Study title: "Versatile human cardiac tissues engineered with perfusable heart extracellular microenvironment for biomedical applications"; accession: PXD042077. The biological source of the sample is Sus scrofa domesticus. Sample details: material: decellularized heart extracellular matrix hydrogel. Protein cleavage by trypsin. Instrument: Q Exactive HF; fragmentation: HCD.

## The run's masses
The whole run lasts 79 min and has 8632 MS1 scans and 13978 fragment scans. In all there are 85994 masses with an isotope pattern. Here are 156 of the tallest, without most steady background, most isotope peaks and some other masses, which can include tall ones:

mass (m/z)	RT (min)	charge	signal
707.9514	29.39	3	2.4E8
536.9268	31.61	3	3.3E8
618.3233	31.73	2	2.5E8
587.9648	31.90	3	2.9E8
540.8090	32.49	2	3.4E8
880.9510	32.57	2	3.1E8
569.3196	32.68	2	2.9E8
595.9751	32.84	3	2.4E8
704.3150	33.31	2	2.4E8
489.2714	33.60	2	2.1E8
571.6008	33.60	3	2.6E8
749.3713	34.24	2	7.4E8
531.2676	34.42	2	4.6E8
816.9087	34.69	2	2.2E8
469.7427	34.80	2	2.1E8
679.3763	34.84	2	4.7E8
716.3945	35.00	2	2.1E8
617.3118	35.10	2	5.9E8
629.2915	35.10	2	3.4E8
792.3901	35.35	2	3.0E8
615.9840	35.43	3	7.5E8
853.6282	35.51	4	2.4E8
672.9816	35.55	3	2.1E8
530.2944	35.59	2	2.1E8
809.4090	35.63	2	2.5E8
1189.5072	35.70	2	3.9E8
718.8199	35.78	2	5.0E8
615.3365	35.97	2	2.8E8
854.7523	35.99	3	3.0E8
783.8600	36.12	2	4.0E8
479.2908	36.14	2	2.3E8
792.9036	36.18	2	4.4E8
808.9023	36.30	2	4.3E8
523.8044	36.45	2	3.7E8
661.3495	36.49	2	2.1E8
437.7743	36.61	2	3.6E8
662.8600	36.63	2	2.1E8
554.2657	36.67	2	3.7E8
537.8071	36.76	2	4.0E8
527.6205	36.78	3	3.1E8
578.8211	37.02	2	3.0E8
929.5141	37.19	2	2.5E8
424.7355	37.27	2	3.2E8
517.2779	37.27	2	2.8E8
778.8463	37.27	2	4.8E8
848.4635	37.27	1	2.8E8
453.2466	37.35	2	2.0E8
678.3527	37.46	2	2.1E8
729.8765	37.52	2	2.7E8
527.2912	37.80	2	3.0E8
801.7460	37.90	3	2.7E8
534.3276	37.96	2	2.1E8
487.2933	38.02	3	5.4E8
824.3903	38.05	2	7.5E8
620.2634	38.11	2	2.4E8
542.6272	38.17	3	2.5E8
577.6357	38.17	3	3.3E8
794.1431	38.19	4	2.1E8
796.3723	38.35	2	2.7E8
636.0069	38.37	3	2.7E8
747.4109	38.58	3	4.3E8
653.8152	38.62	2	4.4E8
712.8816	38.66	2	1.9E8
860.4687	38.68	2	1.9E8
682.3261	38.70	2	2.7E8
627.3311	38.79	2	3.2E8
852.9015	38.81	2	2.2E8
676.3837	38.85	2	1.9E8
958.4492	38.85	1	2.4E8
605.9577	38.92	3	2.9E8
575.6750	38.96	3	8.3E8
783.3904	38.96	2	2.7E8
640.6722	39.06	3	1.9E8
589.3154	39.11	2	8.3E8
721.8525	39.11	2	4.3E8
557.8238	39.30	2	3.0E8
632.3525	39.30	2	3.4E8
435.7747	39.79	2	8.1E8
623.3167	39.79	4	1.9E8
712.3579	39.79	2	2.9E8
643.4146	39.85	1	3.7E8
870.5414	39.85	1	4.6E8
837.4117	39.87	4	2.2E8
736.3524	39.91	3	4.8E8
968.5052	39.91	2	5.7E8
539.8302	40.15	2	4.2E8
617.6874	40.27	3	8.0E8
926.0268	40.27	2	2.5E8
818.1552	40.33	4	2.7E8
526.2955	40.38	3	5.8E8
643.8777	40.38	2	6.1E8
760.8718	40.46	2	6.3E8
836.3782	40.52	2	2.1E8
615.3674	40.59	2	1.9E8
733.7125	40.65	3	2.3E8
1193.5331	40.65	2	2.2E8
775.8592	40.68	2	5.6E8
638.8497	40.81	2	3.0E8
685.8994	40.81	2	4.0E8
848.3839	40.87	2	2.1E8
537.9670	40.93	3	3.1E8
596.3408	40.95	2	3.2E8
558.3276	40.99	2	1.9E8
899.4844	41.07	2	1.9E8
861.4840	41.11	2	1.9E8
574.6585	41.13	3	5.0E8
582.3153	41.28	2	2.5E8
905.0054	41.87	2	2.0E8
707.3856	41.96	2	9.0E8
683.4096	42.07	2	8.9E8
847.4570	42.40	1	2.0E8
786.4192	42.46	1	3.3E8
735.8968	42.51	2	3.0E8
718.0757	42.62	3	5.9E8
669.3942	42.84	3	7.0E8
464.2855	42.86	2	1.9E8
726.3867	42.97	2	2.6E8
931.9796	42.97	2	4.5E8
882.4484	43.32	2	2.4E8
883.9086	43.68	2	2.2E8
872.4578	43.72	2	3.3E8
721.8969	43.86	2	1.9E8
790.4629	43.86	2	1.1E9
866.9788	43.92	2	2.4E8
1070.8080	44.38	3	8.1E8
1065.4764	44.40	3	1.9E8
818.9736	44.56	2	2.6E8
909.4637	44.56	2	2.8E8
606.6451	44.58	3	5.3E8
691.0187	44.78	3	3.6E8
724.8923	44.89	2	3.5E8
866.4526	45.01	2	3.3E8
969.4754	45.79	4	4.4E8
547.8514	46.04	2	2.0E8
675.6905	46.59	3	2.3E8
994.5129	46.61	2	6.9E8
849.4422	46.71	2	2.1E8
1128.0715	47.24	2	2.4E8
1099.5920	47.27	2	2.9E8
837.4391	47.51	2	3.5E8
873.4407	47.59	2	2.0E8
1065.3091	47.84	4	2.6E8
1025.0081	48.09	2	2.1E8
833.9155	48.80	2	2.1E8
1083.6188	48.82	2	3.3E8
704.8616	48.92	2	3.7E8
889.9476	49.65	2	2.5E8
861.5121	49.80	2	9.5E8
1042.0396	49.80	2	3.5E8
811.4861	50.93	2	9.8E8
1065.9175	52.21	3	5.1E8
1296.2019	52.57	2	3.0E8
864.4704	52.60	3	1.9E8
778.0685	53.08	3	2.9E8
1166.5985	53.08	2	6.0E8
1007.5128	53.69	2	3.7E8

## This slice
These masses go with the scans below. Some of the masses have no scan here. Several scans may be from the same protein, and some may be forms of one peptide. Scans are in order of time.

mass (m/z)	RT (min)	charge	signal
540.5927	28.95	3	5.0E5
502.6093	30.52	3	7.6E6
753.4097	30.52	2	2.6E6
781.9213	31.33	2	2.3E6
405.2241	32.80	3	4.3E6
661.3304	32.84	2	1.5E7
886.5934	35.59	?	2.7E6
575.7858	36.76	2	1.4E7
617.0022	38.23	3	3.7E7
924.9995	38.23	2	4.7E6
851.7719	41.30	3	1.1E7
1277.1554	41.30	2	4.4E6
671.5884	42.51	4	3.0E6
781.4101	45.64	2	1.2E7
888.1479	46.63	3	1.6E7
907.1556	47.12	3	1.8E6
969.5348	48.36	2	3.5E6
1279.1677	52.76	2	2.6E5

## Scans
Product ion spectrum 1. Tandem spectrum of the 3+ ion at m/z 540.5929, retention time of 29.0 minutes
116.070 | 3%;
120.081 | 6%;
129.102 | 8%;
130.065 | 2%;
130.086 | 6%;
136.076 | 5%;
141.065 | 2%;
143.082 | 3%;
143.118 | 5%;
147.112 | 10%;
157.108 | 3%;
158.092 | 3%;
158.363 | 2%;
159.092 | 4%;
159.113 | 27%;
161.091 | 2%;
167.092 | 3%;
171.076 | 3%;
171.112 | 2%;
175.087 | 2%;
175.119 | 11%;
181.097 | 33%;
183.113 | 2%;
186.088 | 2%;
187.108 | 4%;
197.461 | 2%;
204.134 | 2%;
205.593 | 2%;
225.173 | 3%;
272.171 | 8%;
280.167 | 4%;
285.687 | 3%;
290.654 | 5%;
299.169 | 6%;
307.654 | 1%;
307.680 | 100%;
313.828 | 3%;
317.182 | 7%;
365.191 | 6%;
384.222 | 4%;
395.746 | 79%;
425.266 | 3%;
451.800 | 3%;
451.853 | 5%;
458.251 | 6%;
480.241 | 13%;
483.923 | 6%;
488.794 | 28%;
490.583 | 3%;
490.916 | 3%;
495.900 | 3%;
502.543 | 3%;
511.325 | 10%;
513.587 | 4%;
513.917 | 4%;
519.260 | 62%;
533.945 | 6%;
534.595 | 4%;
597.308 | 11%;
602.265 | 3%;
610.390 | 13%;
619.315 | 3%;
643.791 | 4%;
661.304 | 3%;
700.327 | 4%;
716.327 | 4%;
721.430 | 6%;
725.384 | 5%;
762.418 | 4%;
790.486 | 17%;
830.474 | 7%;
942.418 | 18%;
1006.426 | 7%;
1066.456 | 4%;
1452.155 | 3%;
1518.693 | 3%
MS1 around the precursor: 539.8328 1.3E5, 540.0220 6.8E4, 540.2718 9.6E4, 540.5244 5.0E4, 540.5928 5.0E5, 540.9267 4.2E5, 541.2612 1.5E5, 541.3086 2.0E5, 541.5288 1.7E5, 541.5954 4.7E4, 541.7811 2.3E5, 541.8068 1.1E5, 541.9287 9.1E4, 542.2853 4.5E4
Rank 1: RLM(ox)EDTEDWRPR [high, 95%]
Annotated peaks: y1-H2O at 157.108; y1-NH3 at 158.092; Imm-W at 159.092; y1 at 175.119; y2 at 272.171; y4-NH3++ at 299.169; y4++ at 307.680; y5++ at 365.191; y7++ at 480.241; p-CH4SO+++ at 519.260; p-H2O+++ at 534.595; y9++ at 602.265; b5 at 661.304; b8-CH4SO at 942.418; b8 at 1006.426

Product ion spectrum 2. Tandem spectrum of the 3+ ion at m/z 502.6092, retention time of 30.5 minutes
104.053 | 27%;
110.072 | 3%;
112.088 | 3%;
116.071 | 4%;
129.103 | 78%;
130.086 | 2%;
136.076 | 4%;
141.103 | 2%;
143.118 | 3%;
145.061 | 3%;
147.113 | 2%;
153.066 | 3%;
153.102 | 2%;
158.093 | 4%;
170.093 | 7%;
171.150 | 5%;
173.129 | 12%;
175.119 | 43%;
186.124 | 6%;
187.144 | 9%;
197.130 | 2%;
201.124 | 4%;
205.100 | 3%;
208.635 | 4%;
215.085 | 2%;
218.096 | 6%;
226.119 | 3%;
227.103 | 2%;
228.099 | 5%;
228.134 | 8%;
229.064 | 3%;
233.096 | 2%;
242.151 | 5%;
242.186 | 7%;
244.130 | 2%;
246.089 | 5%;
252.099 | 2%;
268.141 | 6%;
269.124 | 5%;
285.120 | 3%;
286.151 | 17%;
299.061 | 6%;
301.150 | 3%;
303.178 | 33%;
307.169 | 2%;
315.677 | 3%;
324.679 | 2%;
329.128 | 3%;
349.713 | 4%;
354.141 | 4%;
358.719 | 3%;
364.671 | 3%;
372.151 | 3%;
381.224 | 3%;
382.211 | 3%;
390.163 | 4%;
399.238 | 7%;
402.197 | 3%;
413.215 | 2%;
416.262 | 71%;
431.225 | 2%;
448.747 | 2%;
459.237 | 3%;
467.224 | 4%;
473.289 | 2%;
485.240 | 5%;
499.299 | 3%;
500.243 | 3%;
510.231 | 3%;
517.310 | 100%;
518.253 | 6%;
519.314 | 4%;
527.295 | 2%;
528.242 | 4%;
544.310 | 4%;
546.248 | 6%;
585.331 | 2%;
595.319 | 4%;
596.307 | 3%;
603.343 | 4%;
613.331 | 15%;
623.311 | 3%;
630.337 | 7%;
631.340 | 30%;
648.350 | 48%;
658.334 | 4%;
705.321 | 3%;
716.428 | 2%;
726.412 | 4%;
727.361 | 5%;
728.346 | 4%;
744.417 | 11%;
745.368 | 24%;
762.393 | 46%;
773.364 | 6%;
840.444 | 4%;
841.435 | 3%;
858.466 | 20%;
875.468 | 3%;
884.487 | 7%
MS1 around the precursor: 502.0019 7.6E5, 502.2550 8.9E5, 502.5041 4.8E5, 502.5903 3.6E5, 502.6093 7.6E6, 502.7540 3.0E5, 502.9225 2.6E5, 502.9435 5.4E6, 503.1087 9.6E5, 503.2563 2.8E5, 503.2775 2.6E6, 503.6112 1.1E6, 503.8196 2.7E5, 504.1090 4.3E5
Rank 1: IKGSTGSLNMTLQR [high, 95%]
Annotated peaks: Imm-M at 104.053; Imm-R-NH3 at 112.088; b3-H2O++ at 141.103; int. GS at 145.061; y1-NH3 at 158.093; int. SL-CO at 173.129; y1 at 175.119; int. KG at 186.124; int. SL at 201.124; int. MT-CO at 205.100; y3++ at 208.635; int. MT-H2O at 215.085; int. NM-CO at 218.096; int. LN at 228.134; int. MT at 233.096; int. LQ at 242.151; b2 at 242.186; int. NM at 246.089; y2-NH3 at 286.151; y2 at 303.178; b7-H2O++ at 307.169; y5-H2O++ at 315.677; y5++ at 324.679; y3-NH3 at 399.238; y3 at 416.262; y4-H2O at 499.299; y4 at 517.310; b6 at 544.310; a7 at 603.343; b7-H2O at 613.331; y5-H2O at 630.337; b7 at 631.340; y5 at 648.350; b8-H2O at 726.412; y6-NH3 at 745.368; y6 at 762.393; b9-NH3 at 841.435; b9 at 858.466

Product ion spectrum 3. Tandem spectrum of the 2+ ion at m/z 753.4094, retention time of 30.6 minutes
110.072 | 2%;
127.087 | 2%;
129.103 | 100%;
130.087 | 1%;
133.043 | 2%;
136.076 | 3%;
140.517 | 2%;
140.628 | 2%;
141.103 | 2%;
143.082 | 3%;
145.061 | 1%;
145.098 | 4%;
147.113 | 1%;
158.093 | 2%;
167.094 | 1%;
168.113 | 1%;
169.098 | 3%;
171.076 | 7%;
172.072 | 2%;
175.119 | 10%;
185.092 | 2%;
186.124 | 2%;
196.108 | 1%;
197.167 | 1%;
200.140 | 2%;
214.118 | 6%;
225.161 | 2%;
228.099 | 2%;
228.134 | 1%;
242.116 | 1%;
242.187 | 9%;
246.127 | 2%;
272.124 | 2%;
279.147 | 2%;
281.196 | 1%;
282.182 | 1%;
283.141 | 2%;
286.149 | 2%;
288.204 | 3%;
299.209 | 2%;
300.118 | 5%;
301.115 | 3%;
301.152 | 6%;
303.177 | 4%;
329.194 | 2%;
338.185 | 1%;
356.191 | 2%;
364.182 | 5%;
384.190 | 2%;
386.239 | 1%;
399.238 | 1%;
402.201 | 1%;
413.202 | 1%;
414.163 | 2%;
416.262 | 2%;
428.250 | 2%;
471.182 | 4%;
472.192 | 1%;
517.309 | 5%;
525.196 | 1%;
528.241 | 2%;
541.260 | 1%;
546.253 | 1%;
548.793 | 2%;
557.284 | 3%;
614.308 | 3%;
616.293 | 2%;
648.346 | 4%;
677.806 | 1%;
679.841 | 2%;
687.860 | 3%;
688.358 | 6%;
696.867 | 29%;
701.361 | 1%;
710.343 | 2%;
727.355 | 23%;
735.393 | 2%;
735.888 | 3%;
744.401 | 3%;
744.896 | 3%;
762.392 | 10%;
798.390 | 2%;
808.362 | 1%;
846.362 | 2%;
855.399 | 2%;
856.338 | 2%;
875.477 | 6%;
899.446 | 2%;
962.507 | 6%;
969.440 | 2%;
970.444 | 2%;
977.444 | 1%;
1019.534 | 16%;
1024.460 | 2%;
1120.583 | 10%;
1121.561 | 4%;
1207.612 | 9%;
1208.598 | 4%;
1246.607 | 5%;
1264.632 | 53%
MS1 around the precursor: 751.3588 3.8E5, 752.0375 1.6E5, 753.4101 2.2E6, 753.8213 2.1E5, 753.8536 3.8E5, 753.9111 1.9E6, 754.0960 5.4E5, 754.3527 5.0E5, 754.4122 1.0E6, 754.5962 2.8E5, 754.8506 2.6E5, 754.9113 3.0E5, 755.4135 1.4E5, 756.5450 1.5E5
Same neutral mass as scan 2, at another charge and at about the same time. Shared peaks include scan 2's b2, y1, y2, y3, y4, y5 and y6.
Rank 1: IKGSTGSLNMTLQR [very high, 99%]
Annotated peaks: int. GS at 145.061; y1-NH3 at 158.093; y1 at 175.119; int. KG at 186.124; int. LN-CO at 200.140; b2-NH3 at 225.161; int. LN at 228.134; b2 at 242.187; b3-H2O at 281.196; b3-NH3 at 282.182; y2-NH3 at 286.149; b3 at 299.209; y2 at 303.177; b4 at 386.239; y3-NH3 at 399.238; y3 at 416.262; y4 at 517.309; b7-NH3 at 614.308; y5 at 648.346; y13-H2O++ at 687.860; y13-NH3++ at 688.358; y13++ at 696.867; p-H2O++ at 744.401; p-NH3++ at 744.896; y6 at 762.392; y7 at 875.477; y8 at 962.507; y9 at 1019.534; y10 at 1120.583; y11 at 1207.612; y12-H2O at 1246.607; y12 at 1264.632

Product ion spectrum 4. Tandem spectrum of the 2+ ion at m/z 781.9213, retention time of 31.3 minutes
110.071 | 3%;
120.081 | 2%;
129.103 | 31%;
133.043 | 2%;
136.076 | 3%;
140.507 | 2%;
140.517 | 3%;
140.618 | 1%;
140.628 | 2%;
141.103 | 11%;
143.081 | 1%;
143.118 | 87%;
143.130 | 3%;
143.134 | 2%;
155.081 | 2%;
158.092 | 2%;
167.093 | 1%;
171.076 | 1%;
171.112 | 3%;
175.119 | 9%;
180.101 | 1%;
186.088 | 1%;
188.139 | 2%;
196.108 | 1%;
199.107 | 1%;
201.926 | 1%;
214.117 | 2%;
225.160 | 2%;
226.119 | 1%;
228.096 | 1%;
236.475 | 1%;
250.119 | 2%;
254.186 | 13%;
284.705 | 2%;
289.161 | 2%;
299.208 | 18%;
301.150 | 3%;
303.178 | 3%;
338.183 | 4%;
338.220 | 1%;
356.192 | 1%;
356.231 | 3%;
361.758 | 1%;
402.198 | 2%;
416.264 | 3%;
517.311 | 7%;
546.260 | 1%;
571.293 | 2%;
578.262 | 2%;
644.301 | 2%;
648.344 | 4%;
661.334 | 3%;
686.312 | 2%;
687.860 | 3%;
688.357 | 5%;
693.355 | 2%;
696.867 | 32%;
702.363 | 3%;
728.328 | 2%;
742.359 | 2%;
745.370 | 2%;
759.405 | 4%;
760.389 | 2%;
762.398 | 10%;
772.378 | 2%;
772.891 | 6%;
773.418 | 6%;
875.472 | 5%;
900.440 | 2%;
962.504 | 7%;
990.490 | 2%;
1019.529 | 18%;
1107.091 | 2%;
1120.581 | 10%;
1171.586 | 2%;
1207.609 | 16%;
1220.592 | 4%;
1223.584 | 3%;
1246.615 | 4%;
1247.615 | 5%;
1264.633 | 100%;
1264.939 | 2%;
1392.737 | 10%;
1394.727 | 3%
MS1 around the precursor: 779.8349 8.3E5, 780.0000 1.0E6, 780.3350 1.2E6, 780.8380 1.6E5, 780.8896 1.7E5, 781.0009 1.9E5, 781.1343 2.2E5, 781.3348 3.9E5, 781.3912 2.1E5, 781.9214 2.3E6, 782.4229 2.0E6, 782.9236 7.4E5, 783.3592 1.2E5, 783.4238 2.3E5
Against scan 2, the neutral mass is about 57.02 Da heavier. The peaks in common include that scan's y1, y2, y3, y4, y5 and y6. Moved by the same mass: scan 2's b2 to 299.208, b7 to 688.357.
Rank 1: (cam)-IKGSTGSLNMTLQR [moderate, 80%]
Annotated peaks: a1 at 143.118; y1-NH3 at 158.092; b1 at 171.112; y1 at 175.119; b2 at 299.208; y2 at 303.178; b3-H2O at 338.220; b3 at 356.231; y3 at 416.264; y4 at 517.311; y5 at 648.344; y13-H2O++ at 687.860; b7 at 688.357; y13++ at 696.867; y6-NH3 at 745.370; y6 at 762.398; p-NH3++ at 773.418; y7 at 875.472; y8 at 962.504; y9 at 1019.529; y10 at 1120.581; y11 at 1207.609; y12-H2O at 1246.615; y12-NH3 at 1247.615; y12 at 1264.633; y13 at 1392.737

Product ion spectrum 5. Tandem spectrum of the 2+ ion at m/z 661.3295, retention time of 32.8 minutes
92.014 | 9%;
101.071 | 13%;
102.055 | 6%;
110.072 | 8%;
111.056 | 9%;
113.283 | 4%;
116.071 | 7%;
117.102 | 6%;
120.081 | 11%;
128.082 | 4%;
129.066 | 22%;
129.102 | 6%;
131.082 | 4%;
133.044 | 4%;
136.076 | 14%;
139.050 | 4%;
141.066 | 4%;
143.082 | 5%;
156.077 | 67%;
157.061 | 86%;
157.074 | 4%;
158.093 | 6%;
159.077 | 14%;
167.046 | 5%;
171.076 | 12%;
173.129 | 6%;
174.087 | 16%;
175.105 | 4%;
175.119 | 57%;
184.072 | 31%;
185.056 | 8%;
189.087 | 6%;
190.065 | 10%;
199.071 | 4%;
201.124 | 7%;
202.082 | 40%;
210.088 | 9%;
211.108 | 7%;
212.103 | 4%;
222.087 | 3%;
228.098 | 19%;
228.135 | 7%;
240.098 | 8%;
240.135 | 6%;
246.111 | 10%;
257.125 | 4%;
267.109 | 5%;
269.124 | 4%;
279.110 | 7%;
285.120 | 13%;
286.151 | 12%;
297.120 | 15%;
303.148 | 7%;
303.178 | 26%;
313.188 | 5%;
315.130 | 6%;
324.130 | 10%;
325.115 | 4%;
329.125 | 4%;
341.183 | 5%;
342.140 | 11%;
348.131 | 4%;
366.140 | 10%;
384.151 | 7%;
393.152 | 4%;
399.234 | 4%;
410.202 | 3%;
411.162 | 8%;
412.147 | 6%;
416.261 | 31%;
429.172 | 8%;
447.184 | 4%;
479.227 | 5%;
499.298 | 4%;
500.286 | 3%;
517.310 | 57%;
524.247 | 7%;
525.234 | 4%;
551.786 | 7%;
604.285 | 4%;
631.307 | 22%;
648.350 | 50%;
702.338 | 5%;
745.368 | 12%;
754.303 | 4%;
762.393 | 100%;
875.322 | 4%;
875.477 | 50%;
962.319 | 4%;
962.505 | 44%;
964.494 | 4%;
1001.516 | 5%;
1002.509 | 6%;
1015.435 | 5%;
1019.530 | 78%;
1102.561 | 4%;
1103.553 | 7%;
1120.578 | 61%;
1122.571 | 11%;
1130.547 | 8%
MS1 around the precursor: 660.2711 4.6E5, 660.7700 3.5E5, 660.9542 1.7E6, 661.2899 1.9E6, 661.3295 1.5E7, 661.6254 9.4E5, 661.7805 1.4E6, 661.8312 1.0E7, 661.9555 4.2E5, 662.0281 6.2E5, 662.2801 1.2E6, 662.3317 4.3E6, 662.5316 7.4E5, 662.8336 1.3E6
Against scan 3, this peptide measures about 184.16 Da lighter. Recurring here: scan 3's y3, y4, y5, y6, y7, y8, y9 and y10. Moved by the same mass: scan 3's b4 to 202.082 (b2 here).
Rank 1: (cam)-GSTGSLNMTLQR [moderate, 70%]
Annotated peaks: Imm-Q at 101.071; int. TG-CO at 131.082; int. TG-H2O at 141.066; y1-NH3 at 158.093; int. TG at 159.077; int. ST-H2O at 171.076; int. SL-CO at 173.129; a2 at 174.087; y1 at 175.119; b2-H2O at 184.072; int. ST at 189.087; int. SL at 201.124; b2 at 202.082; int. STG-H2O at 228.098; int. LN at 228.135; int. STG at 246.111; b3-H2O at 285.120; y2-NH3 at 286.151; y2 at 303.178; b4-H2O at 342.140; y3-NH3 at 399.234; y3 at 416.261; b5-H2O at 429.172; b5 at 447.184; y4-H2O at 499.298; y4-NH3 at 500.286; y4 at 517.310; y10-H2O++ at 551.786; y5 at 648.350; y6-NH3 at 745.368; y6 at 762.393; y7 at 875.477; y8 at 962.505; y9-H2O at 1001.516; y9-NH3 at 1002.509; y9 at 1019.530; y10-H2O at 1102.561; y10-NH3 at 1103.553; y10 at 1120.578

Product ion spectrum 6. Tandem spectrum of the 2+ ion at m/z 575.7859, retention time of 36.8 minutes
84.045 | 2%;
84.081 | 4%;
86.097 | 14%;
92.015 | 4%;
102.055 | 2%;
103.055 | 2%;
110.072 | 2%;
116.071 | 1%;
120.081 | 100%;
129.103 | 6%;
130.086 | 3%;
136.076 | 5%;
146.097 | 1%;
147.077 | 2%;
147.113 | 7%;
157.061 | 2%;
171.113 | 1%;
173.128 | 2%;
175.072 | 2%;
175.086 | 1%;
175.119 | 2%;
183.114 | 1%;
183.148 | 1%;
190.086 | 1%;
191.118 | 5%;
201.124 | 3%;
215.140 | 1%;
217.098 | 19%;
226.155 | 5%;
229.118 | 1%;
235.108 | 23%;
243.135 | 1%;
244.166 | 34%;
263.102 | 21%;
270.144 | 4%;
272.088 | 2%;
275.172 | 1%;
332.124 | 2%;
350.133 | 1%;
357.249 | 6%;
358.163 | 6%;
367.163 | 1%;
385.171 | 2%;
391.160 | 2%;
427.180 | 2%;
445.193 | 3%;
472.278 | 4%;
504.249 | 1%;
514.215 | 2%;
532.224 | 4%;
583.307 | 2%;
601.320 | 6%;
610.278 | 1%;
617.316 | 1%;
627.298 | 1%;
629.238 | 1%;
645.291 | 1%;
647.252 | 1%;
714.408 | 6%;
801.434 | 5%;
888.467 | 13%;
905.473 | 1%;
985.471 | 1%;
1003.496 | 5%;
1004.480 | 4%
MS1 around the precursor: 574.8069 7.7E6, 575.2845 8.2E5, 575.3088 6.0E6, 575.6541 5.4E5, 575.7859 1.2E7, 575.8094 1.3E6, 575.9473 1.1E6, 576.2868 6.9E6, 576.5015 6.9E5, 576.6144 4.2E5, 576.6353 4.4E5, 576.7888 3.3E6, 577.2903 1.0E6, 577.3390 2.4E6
Rank 1: FDSSLEDLPK [very high, 99%]
Annotated peaks: Imm-E-H2O at 84.045; Imm-K-NH3 at 84.081; Imm-L/I at 86.097; Imm-E at 102.055; Imm-F at 120.081; y1-H2O at 129.103; y1-NH3 at 130.086; int. SS-CO at 147.077; y1 at 147.113; int. SS-H2O at 157.061; int. SL-CO at 173.128; int. SS at 175.072; int. SL-H2O at 183.114; int. SL at 201.124; int. LE-CO at 215.140; y2-H2O at 226.155; int. DL at 229.118; a2 at 235.108; int. LE at 243.135; y2 at 244.166; b2 at 263.102; b3-H2O at 332.124; b3 at 350.133; y3 at 357.249; int. LED at 358.163; int. SLED at 445.193; y4 at 472.278; y5-H2O at 583.307; y5 at 601.320; y6 at 714.408; y7 at 801.434; y8 at 888.467; y9 at 1003.496

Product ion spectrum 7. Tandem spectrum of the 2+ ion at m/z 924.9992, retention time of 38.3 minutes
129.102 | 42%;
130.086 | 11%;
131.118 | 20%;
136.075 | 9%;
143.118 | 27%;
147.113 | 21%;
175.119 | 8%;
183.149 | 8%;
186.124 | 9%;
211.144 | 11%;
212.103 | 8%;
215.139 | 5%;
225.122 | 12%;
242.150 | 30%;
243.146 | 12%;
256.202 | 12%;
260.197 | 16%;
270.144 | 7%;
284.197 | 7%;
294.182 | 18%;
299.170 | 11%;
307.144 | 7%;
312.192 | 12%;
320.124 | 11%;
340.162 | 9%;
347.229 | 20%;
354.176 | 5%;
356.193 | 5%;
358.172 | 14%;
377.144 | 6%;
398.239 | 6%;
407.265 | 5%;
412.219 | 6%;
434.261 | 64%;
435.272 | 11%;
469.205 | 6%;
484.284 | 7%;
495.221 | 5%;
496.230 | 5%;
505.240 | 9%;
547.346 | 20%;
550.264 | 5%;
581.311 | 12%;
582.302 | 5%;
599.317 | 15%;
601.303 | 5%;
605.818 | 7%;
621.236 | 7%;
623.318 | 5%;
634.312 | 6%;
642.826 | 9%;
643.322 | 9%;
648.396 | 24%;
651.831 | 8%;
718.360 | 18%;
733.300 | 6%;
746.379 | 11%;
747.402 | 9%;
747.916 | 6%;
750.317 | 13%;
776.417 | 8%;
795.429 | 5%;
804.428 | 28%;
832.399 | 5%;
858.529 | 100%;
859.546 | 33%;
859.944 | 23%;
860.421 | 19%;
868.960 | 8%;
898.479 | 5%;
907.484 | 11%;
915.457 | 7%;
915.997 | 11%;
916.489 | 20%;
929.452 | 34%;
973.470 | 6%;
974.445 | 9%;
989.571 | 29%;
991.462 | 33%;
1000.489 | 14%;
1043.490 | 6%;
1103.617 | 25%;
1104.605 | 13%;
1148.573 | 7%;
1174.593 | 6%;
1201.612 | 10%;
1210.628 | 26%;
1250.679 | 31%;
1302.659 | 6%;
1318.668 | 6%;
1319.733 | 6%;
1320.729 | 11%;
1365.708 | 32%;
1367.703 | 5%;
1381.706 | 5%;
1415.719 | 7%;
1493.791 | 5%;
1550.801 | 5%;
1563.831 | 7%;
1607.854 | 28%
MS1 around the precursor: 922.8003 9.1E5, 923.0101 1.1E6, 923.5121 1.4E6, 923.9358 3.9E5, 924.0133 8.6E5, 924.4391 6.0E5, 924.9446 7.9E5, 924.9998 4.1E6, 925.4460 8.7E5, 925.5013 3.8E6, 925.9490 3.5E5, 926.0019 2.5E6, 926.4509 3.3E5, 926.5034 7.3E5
Rank 1: LQGGKDFNMPLTISSLK [very high, 99%]
Annotated peaks: y1-H2O at 129.102; y1-NH3 at 130.086; y1 at 147.113; int. PL-CO at 183.149; int. GK at 186.124; int. PL at 211.144; int. LT at 215.139; b2-NH3 at 225.122; b2 at 242.150; int. GGK at 243.146; y2 at 260.197; int. PLT-H2O at 294.182; b3 at 299.170; int. PLT at 312.192; y3 at 347.229; b4 at 356.193; int. GGKD at 358.172; int. DFN at 377.144; y4 at 434.261; b5 at 484.284; b9++ at 496.230; int. KDFN at 505.240; y5 at 547.346; b6-H2O at 581.311; b6 at 599.317; b11++ at 601.303; b12-H2O++ at 642.826; b12-NH3++ at 643.322; y6 at 648.396; b12++ at 651.831; b7 at 746.379; y13++ at 747.402; y15-H2O++ at 795.429; y15++ at 804.428; y8 at 858.529; y16-NH3++ at 859.944; b8 at 860.421; p-H2O++ at 915.997; p-NH3++ at 916.489; b9-H2O at 973.470; b9-NH3 at 974.445; y9 at 989.571; b9 at 991.462; y10 at 1103.617; b11 at 1201.612; y11 at 1250.679; b12 at 1302.659; y12 at 1365.708; b13 at 1415.719; y13 at 1493.791; y14 at 1550.801; y15 at 1607.854

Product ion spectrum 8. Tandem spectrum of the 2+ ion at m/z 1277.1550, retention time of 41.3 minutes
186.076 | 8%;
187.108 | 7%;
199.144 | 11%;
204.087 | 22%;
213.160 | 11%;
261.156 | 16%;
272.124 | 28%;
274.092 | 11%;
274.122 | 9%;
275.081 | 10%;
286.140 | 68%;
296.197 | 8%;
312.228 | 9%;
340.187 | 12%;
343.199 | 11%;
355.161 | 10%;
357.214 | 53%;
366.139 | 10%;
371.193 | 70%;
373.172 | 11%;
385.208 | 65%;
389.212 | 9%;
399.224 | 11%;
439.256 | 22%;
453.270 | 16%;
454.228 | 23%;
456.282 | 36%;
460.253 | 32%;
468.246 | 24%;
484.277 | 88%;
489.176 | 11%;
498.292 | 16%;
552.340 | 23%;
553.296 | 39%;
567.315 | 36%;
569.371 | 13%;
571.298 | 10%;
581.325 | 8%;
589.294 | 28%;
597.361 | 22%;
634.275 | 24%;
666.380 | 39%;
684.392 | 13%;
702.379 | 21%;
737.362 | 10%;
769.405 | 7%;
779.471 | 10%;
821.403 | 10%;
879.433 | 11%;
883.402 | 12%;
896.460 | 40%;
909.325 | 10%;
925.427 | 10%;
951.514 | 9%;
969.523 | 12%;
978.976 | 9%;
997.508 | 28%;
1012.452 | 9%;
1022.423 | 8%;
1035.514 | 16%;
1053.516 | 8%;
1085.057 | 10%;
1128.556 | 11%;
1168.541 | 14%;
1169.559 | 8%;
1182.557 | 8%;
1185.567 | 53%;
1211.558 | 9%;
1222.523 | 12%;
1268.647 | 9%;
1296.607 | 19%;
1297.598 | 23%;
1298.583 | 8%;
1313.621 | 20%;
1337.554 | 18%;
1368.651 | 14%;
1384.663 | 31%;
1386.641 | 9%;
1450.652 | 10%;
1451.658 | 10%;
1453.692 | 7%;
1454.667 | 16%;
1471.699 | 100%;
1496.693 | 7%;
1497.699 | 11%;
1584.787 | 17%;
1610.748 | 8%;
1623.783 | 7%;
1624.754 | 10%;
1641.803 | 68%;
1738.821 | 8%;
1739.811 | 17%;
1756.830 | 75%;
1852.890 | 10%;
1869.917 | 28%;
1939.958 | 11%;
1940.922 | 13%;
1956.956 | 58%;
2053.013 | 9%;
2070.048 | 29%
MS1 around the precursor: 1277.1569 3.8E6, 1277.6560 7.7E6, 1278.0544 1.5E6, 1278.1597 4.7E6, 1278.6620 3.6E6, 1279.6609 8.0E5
Rank 1: IGDVVLSIDGISAQGMTH(cam)LEAQNK [high, 90%]
Annotated peaks: int. VV at 199.144; int. VL at 213.160; y2 at 261.156; int. GDV at 272.124; b3 at 286.140; int. VVL at 312.228; a4 at 357.214; int. GDVV at 371.193; int. SIDG at 373.172; b4 at 385.208; y3 at 389.212; int. IDGI at 399.224; a5 at 456.282; y4 at 460.253; b5 at 484.277; a6 at 569.371; y5 at 589.294; b6 at 597.361; b7-H2O at 666.380; b7 at 684.392; y6 at 702.379; b8-H2O at 779.471; y15++ at 821.403; y7-NH3 at 879.433; y7 at 896.460; b10-H2O at 951.514; b10 at 969.523; y18++ at 978.976; y8 at 997.508; y19++ at 1035.514; y20++ at 1085.057; y9 at 1128.556; y10-NH3 at 1168.541; y10 at 1185.567; p-NH3++ at 1268.647; y11-NH3 at 1296.607; y11 at 1313.621; y12 at 1384.663; y13-H2O at 1453.692; y13-NH3 at 1454.667; y13 at 1471.699; y14 at 1584.787; y15-H2O at 1623.783; y15 at 1641.803; y16-H2O at 1738.821; y16-NH3 at 1739.811; y16 at 1756.830; y17-NH3 at 1852.890; y17 at 1869.917; y18 at 1956.956; y19-NH3 at 2053.013; y19 at 2070.048

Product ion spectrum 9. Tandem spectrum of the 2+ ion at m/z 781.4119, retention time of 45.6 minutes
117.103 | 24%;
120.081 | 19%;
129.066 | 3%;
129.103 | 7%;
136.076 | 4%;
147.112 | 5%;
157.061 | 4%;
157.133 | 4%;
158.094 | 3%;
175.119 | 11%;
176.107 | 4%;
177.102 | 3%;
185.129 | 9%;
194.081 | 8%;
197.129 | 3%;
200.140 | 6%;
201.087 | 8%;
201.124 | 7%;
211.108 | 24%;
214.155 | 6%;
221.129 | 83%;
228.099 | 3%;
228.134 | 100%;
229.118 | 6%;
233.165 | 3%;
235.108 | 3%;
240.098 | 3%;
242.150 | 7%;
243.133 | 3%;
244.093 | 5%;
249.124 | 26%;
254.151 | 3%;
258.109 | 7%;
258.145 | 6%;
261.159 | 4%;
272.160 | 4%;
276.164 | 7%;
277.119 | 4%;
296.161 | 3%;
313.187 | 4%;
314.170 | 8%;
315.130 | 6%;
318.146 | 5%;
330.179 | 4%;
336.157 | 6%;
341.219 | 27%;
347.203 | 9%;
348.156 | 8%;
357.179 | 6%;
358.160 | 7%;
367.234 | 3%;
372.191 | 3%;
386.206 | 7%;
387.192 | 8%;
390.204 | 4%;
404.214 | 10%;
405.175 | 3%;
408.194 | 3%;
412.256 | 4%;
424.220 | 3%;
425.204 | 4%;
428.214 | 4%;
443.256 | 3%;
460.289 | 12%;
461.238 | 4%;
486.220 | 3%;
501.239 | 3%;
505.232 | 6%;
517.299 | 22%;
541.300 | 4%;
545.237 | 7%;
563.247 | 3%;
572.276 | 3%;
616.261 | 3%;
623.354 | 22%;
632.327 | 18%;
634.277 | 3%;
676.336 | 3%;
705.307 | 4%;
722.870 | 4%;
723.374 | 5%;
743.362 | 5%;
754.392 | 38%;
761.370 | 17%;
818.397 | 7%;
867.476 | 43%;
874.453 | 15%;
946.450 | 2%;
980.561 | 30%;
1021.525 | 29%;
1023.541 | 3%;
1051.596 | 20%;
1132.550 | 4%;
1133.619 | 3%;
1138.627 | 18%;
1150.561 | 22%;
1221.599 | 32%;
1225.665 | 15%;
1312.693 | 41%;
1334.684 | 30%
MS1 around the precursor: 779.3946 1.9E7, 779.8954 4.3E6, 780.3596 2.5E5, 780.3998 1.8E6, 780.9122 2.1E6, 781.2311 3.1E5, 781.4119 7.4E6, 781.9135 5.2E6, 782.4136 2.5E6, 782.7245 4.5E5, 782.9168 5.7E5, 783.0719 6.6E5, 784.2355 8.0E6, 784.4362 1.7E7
Rank 1: VQLAEFLEDLQEK [very high, 99%]
Annotated peaks: Imm-F at 120.081; y1-H2O at 129.103; y1 at 147.112; a2 at 200.140; b2-NH3 at 211.108; b2 at 228.134; y2-H2O at 258.145; int. LAE-H2O at 296.161; int. QLA at 313.187; int. LAE at 314.170; b3 at 341.219; int. AEF at 348.156; int. DLQ at 357.179; int. LED at 358.160; int. EFL-H2O at 372.191; y3-H2O at 386.206; y3-NH3 at 387.192; int. EFL at 390.204; y3 at 404.214; b4 at 412.256; int. LAEF at 461.238; int. EDLQ at 486.220; int. FLED at 505.232; y4 at 517.299; b5 at 541.300; y5 at 632.327; y12-H2O++ at 722.870; y12-H2O++ isotope at 723.374; y6-H2O at 743.362; y6 at 761.370; y7 at 874.453; y8 at 1021.525; y9-H2O at 1132.550; y9 at 1150.561; y10 at 1221.599; y11 at 1334.684

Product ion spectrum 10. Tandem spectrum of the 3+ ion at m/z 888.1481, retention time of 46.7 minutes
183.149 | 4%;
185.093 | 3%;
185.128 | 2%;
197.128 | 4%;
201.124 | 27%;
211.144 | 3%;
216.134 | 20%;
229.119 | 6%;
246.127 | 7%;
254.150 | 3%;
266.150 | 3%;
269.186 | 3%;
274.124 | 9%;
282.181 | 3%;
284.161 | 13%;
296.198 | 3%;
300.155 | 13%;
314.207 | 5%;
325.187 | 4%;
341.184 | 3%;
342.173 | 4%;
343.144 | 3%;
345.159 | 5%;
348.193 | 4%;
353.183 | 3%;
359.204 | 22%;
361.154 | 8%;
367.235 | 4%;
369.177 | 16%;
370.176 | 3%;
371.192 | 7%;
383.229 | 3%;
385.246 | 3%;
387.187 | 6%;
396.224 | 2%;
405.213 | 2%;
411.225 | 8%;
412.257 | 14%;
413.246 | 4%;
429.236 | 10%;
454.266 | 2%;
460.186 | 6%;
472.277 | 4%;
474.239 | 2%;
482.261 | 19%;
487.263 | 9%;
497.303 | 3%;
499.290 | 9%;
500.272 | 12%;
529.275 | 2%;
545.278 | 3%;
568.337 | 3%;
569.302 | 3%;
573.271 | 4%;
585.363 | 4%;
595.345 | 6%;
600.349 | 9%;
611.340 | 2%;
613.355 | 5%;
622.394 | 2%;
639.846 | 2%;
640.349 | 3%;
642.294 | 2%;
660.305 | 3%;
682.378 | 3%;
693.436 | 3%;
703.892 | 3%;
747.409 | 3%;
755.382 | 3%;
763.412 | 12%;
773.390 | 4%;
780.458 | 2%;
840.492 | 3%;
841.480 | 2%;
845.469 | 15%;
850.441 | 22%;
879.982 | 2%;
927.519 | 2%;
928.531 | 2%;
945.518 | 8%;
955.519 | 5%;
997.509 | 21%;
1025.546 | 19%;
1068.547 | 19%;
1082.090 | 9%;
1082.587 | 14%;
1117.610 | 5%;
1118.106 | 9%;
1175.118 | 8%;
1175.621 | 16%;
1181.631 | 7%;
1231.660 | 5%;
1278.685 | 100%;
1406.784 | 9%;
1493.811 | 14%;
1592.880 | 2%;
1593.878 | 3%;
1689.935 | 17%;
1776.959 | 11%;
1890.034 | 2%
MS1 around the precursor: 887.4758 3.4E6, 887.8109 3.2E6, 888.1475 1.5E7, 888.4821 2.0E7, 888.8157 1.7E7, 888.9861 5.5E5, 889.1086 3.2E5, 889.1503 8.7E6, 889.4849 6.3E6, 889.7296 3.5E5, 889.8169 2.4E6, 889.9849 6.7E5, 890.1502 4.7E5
Rank 1: SLLDALC(cam)ISPVSKPLAFSYLQPSR [very high, 99%]
Annotated peaks: int. PL-CO at 183.149; int. SP at 185.093; int. AL at 185.128; int. PV at 197.128; b2 at 201.124; int. PL at 211.144; int. SK at 216.134; int. LD at 229.119; int. LC(cam)-CO at 246.127; int. SPV-H2O at 266.150; int. LC(cam) at 274.124; int. PLA at 282.181; int. SPV at 284.161; b3-H2O at 296.198; int. LDA at 300.155; b3 at 314.207; int. C(cam)IS-H2O at 343.144; int. ALC(cam) at 345.159; y3 at 359.204; int. C(cam)IS at 361.154; int. SPVS at 371.192; int. YLQ at 405.213; b4-H2O at 411.225; int. PVSK at 412.257; b4 at 429.236; int. DALC(cam) at 460.186; a5 at 472.277; int. LC(cam)IS at 474.239; b5-H2O at 482.261; y4 at 487.263; b5 at 500.272; a6 at 585.363; b6-H2O at 595.345; y5 at 600.349; b6 at 613.355; int. PVSKPL at 622.394; y11++ at 639.846; y11++ isotope at 640.349; y12++ at 703.892; y13++ at 747.409; b7-H2O at 755.382; y6 at 763.412; b7 at 773.390; y15++ at 845.469; y7 at 850.441; y16-H2O++ at 879.982; y8 at 997.509; y18++ at 1025.546; y9 at 1068.547; y19++ at 1082.090; y19++ isotope at 1082.587; y20++ at 1117.610; y20++ isotope at 1118.106; y21++ at 1175.118; y21++ isotope at 1175.621; y10 at 1181.631; y22++ at 1231.660; y11 at 1278.685; y12 at 1406.784; y13 at 1493.811; y14 at 1592.880; y14 isotope at 1593.878; y15 at 1689.935; y16 at 1776.959; y17 at 1890.034

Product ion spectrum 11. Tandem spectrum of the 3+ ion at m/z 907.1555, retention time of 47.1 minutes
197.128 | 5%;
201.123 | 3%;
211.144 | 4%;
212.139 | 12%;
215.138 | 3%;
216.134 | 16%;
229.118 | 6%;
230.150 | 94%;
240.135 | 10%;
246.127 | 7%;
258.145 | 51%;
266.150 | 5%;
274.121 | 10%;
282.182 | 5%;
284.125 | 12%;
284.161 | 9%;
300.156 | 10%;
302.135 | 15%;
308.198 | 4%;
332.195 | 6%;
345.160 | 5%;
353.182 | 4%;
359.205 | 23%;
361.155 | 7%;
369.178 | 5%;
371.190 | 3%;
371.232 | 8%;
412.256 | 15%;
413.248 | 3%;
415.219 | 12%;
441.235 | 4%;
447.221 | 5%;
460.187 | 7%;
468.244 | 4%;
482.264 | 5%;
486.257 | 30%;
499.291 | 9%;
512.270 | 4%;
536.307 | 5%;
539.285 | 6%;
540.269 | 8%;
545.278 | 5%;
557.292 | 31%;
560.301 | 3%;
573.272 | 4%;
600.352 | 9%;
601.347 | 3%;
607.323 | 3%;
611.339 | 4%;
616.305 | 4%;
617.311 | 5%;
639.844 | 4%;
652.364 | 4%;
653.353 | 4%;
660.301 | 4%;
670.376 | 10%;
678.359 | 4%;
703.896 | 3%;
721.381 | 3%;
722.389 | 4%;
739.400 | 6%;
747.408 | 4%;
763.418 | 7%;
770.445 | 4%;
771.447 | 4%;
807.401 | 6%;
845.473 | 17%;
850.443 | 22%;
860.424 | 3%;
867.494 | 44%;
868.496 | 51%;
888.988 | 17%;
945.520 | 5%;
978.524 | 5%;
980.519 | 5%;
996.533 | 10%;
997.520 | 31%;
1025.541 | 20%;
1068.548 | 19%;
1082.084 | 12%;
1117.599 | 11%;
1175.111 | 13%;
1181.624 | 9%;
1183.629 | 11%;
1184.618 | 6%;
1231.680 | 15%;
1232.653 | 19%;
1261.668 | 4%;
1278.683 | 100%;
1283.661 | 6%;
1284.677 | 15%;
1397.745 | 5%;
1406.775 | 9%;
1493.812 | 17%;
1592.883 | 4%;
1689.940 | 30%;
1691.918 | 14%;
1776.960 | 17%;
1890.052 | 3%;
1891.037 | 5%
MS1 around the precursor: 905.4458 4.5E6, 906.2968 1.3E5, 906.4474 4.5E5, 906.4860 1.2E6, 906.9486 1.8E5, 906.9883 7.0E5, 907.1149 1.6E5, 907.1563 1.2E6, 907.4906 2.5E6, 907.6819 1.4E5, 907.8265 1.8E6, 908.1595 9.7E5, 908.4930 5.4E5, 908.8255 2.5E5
Rank 1: (cam)-SLLDALC(cam)ISPVSKPLAFSYLQPSR [low, 50%]
Annotated peaks: int. PV at 197.128; int. IS at 201.123; int. PL at 211.144; int. SK at 216.134; int. LD at 229.118; a2 at 230.150; b2-H2O at 240.135; int. LC(cam)-CO at 246.127; b2 at 258.145; int. SPV-H2O at 266.150; int. LC(cam) at 274.121; int. PLA at 282.182; int. SPV at 284.161; int. LDA at 300.156; int. LAF at 332.195; int. ALC(cam) at 345.160; y3 at 359.205; int. C(cam)IS at 361.155; int. SPVS at 371.190; b3 at 371.232; int. PVSK at 412.256; int. DALC(cam) at 460.187; b4-H2O at 468.244; b4 at 486.257; b5-H2O at 539.285; b5 at 557.292; y5 at 600.352; y11++ at 639.844; b6-H2O at 652.364; b6 at 670.376; y12++ at 703.896; b13++ at 721.381; y13++ at 747.408; y6 at 763.418; y15++ at 845.473; y7 at 850.443; y16++ at 888.988; y17++ at 945.520; y8 at 997.520; y18++ at 1025.541; y9 at 1068.548; y19++ at 1082.084; y20++ at 1117.599; y21++ at 1175.111; y10 at 1181.624; y22++ at 1231.680; y11-NH3 at 1261.668; y11 at 1278.683; y12 at 1406.775; y13 at 1493.812; y14 at 1592.883; y15 at 1689.940; y16 at 1776.960; y17 at 1890.052

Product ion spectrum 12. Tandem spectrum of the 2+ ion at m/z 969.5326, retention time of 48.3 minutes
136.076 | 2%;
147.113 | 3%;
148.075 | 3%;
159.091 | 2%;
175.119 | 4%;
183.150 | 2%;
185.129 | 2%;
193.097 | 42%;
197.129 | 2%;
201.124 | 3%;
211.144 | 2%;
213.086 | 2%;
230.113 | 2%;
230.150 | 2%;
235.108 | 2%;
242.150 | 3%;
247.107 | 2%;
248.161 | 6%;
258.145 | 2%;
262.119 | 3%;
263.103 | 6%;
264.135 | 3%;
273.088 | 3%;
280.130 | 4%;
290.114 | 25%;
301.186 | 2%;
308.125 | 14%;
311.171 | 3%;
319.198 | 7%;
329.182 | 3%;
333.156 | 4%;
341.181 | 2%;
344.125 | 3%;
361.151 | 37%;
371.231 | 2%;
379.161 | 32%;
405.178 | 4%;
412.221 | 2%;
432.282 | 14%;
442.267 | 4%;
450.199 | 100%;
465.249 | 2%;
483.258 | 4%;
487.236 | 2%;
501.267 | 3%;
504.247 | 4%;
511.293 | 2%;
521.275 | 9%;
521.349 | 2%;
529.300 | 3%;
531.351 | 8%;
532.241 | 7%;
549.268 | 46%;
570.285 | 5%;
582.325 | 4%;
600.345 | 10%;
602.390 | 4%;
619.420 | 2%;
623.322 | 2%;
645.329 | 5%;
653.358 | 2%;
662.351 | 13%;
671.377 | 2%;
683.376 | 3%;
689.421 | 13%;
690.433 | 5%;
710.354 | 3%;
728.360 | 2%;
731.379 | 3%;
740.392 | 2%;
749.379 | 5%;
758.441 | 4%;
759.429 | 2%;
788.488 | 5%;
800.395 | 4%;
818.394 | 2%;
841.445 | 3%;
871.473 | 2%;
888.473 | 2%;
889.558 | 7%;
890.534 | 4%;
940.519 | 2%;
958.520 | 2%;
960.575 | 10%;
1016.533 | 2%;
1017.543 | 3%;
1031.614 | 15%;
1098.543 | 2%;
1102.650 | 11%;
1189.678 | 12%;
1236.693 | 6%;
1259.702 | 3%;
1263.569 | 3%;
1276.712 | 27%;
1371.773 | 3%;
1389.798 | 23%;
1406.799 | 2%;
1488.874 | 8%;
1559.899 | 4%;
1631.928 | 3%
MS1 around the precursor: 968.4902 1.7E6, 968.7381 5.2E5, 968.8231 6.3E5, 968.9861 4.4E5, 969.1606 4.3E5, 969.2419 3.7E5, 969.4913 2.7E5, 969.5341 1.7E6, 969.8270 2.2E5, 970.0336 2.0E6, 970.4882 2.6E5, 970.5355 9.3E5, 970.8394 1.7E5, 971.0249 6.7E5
Rank 1: (cam)-YSAAVLSSAAATVSAVLATK [moderate, 75%]
Annotated peaks: Imm-Y at 136.076; y1 at 147.113; int. LA at 185.129; a1 at 193.097; int. LS at 201.124; int. SAA at 230.113; y2-H2O at 230.150; int. AAV at 242.150; y2 at 248.161; int. VSA at 258.145; a2 at 280.130; b2-H2O at 290.114; y3-H2O at 301.186; b2 at 308.125; y3 at 319.198; int. SAAV at 329.182; b3-H2O at 361.151; int. AVLS at 371.231; b3 at 379.161; y4 at 432.282; b4 at 450.199; a5 at 521.275; y5 at 531.351; b5 at 549.268; y6 at 602.390; b6 at 662.351; y7 at 689.421; b7-H2O at 731.379; b7 at 749.379; y8 at 788.488; y10 at 960.575; y11 at 1031.614; y12 at 1102.650; y13 at 1189.678; y14 at 1276.712; y15 at 1389.798; y16 at 1488.874; y17 at 1559.899

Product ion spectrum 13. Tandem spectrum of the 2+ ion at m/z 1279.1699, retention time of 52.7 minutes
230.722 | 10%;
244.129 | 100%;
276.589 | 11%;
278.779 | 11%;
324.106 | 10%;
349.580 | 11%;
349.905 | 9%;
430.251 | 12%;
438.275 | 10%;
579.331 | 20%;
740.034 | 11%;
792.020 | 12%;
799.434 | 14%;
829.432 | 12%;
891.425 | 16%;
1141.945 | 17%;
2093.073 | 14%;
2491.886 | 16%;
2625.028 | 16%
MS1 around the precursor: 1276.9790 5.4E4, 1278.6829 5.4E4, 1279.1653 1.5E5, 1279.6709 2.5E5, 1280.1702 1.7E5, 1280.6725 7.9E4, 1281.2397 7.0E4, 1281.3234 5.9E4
Rank 1: no confident match

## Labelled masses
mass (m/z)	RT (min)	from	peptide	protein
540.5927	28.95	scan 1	RLM(ox)EDTEDWRPR	PDLIM5
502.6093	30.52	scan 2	IKGSTGSLNMTLQR	a variant or close relative of PDLIM5
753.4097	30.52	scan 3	IKGSTGSLNMTLQR	a variant or close relative of PDLIM5
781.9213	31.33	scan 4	(cam)-IKGSTGSLNMTLQR (uncertain)	a variant or close relative of PDLIM5, if the peptide is right
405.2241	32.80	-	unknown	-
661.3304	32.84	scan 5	(cam)-GSTGSLNMTLQR (uncertain)	a variant or close relative of PDLIM5, if the peptide is right
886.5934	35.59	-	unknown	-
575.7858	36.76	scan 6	FDSSLEDLPK	PDLIM5
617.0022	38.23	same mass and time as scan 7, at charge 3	LQGGKDFNMPLTISSLK	PDLIM5
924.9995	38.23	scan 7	LQGGKDFNMPLTISSLK	PDLIM5
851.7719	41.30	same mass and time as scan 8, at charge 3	IGDVVLSIDGISAQGMTH(cam)LEAQNK	PDLIM5
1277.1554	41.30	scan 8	IGDVVLSIDGISAQGMTH(cam)LEAQNK	PDLIM5
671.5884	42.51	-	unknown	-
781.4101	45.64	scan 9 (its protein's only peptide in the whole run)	VQLAEFLEDLQEK	CMYA5 (rests on one peptide)
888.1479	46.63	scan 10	SLLDALC(cam)ISPVSKPLAFSYLQPSR	PDLIM5
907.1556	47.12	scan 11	(cam)-SLLDALC(cam)ISPVSKPLAFSYLQPSR (only a guess)	PDLIM5, if the peptide is right
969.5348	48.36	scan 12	(cam)-YSAAVLSSAAATVSAVLATK (uncertain)	PDLIM5, if the peptide is right
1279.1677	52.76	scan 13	unknown	-

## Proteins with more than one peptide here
- Scans 1, 2, 3, 6, 7, 8 and 10: 6 peptides of PDZ and LIM domain 5 (PDLIM5, A0A8D1KNL1) or of its close relatives. Scans 4, 5, 11 and 12 may belong here too.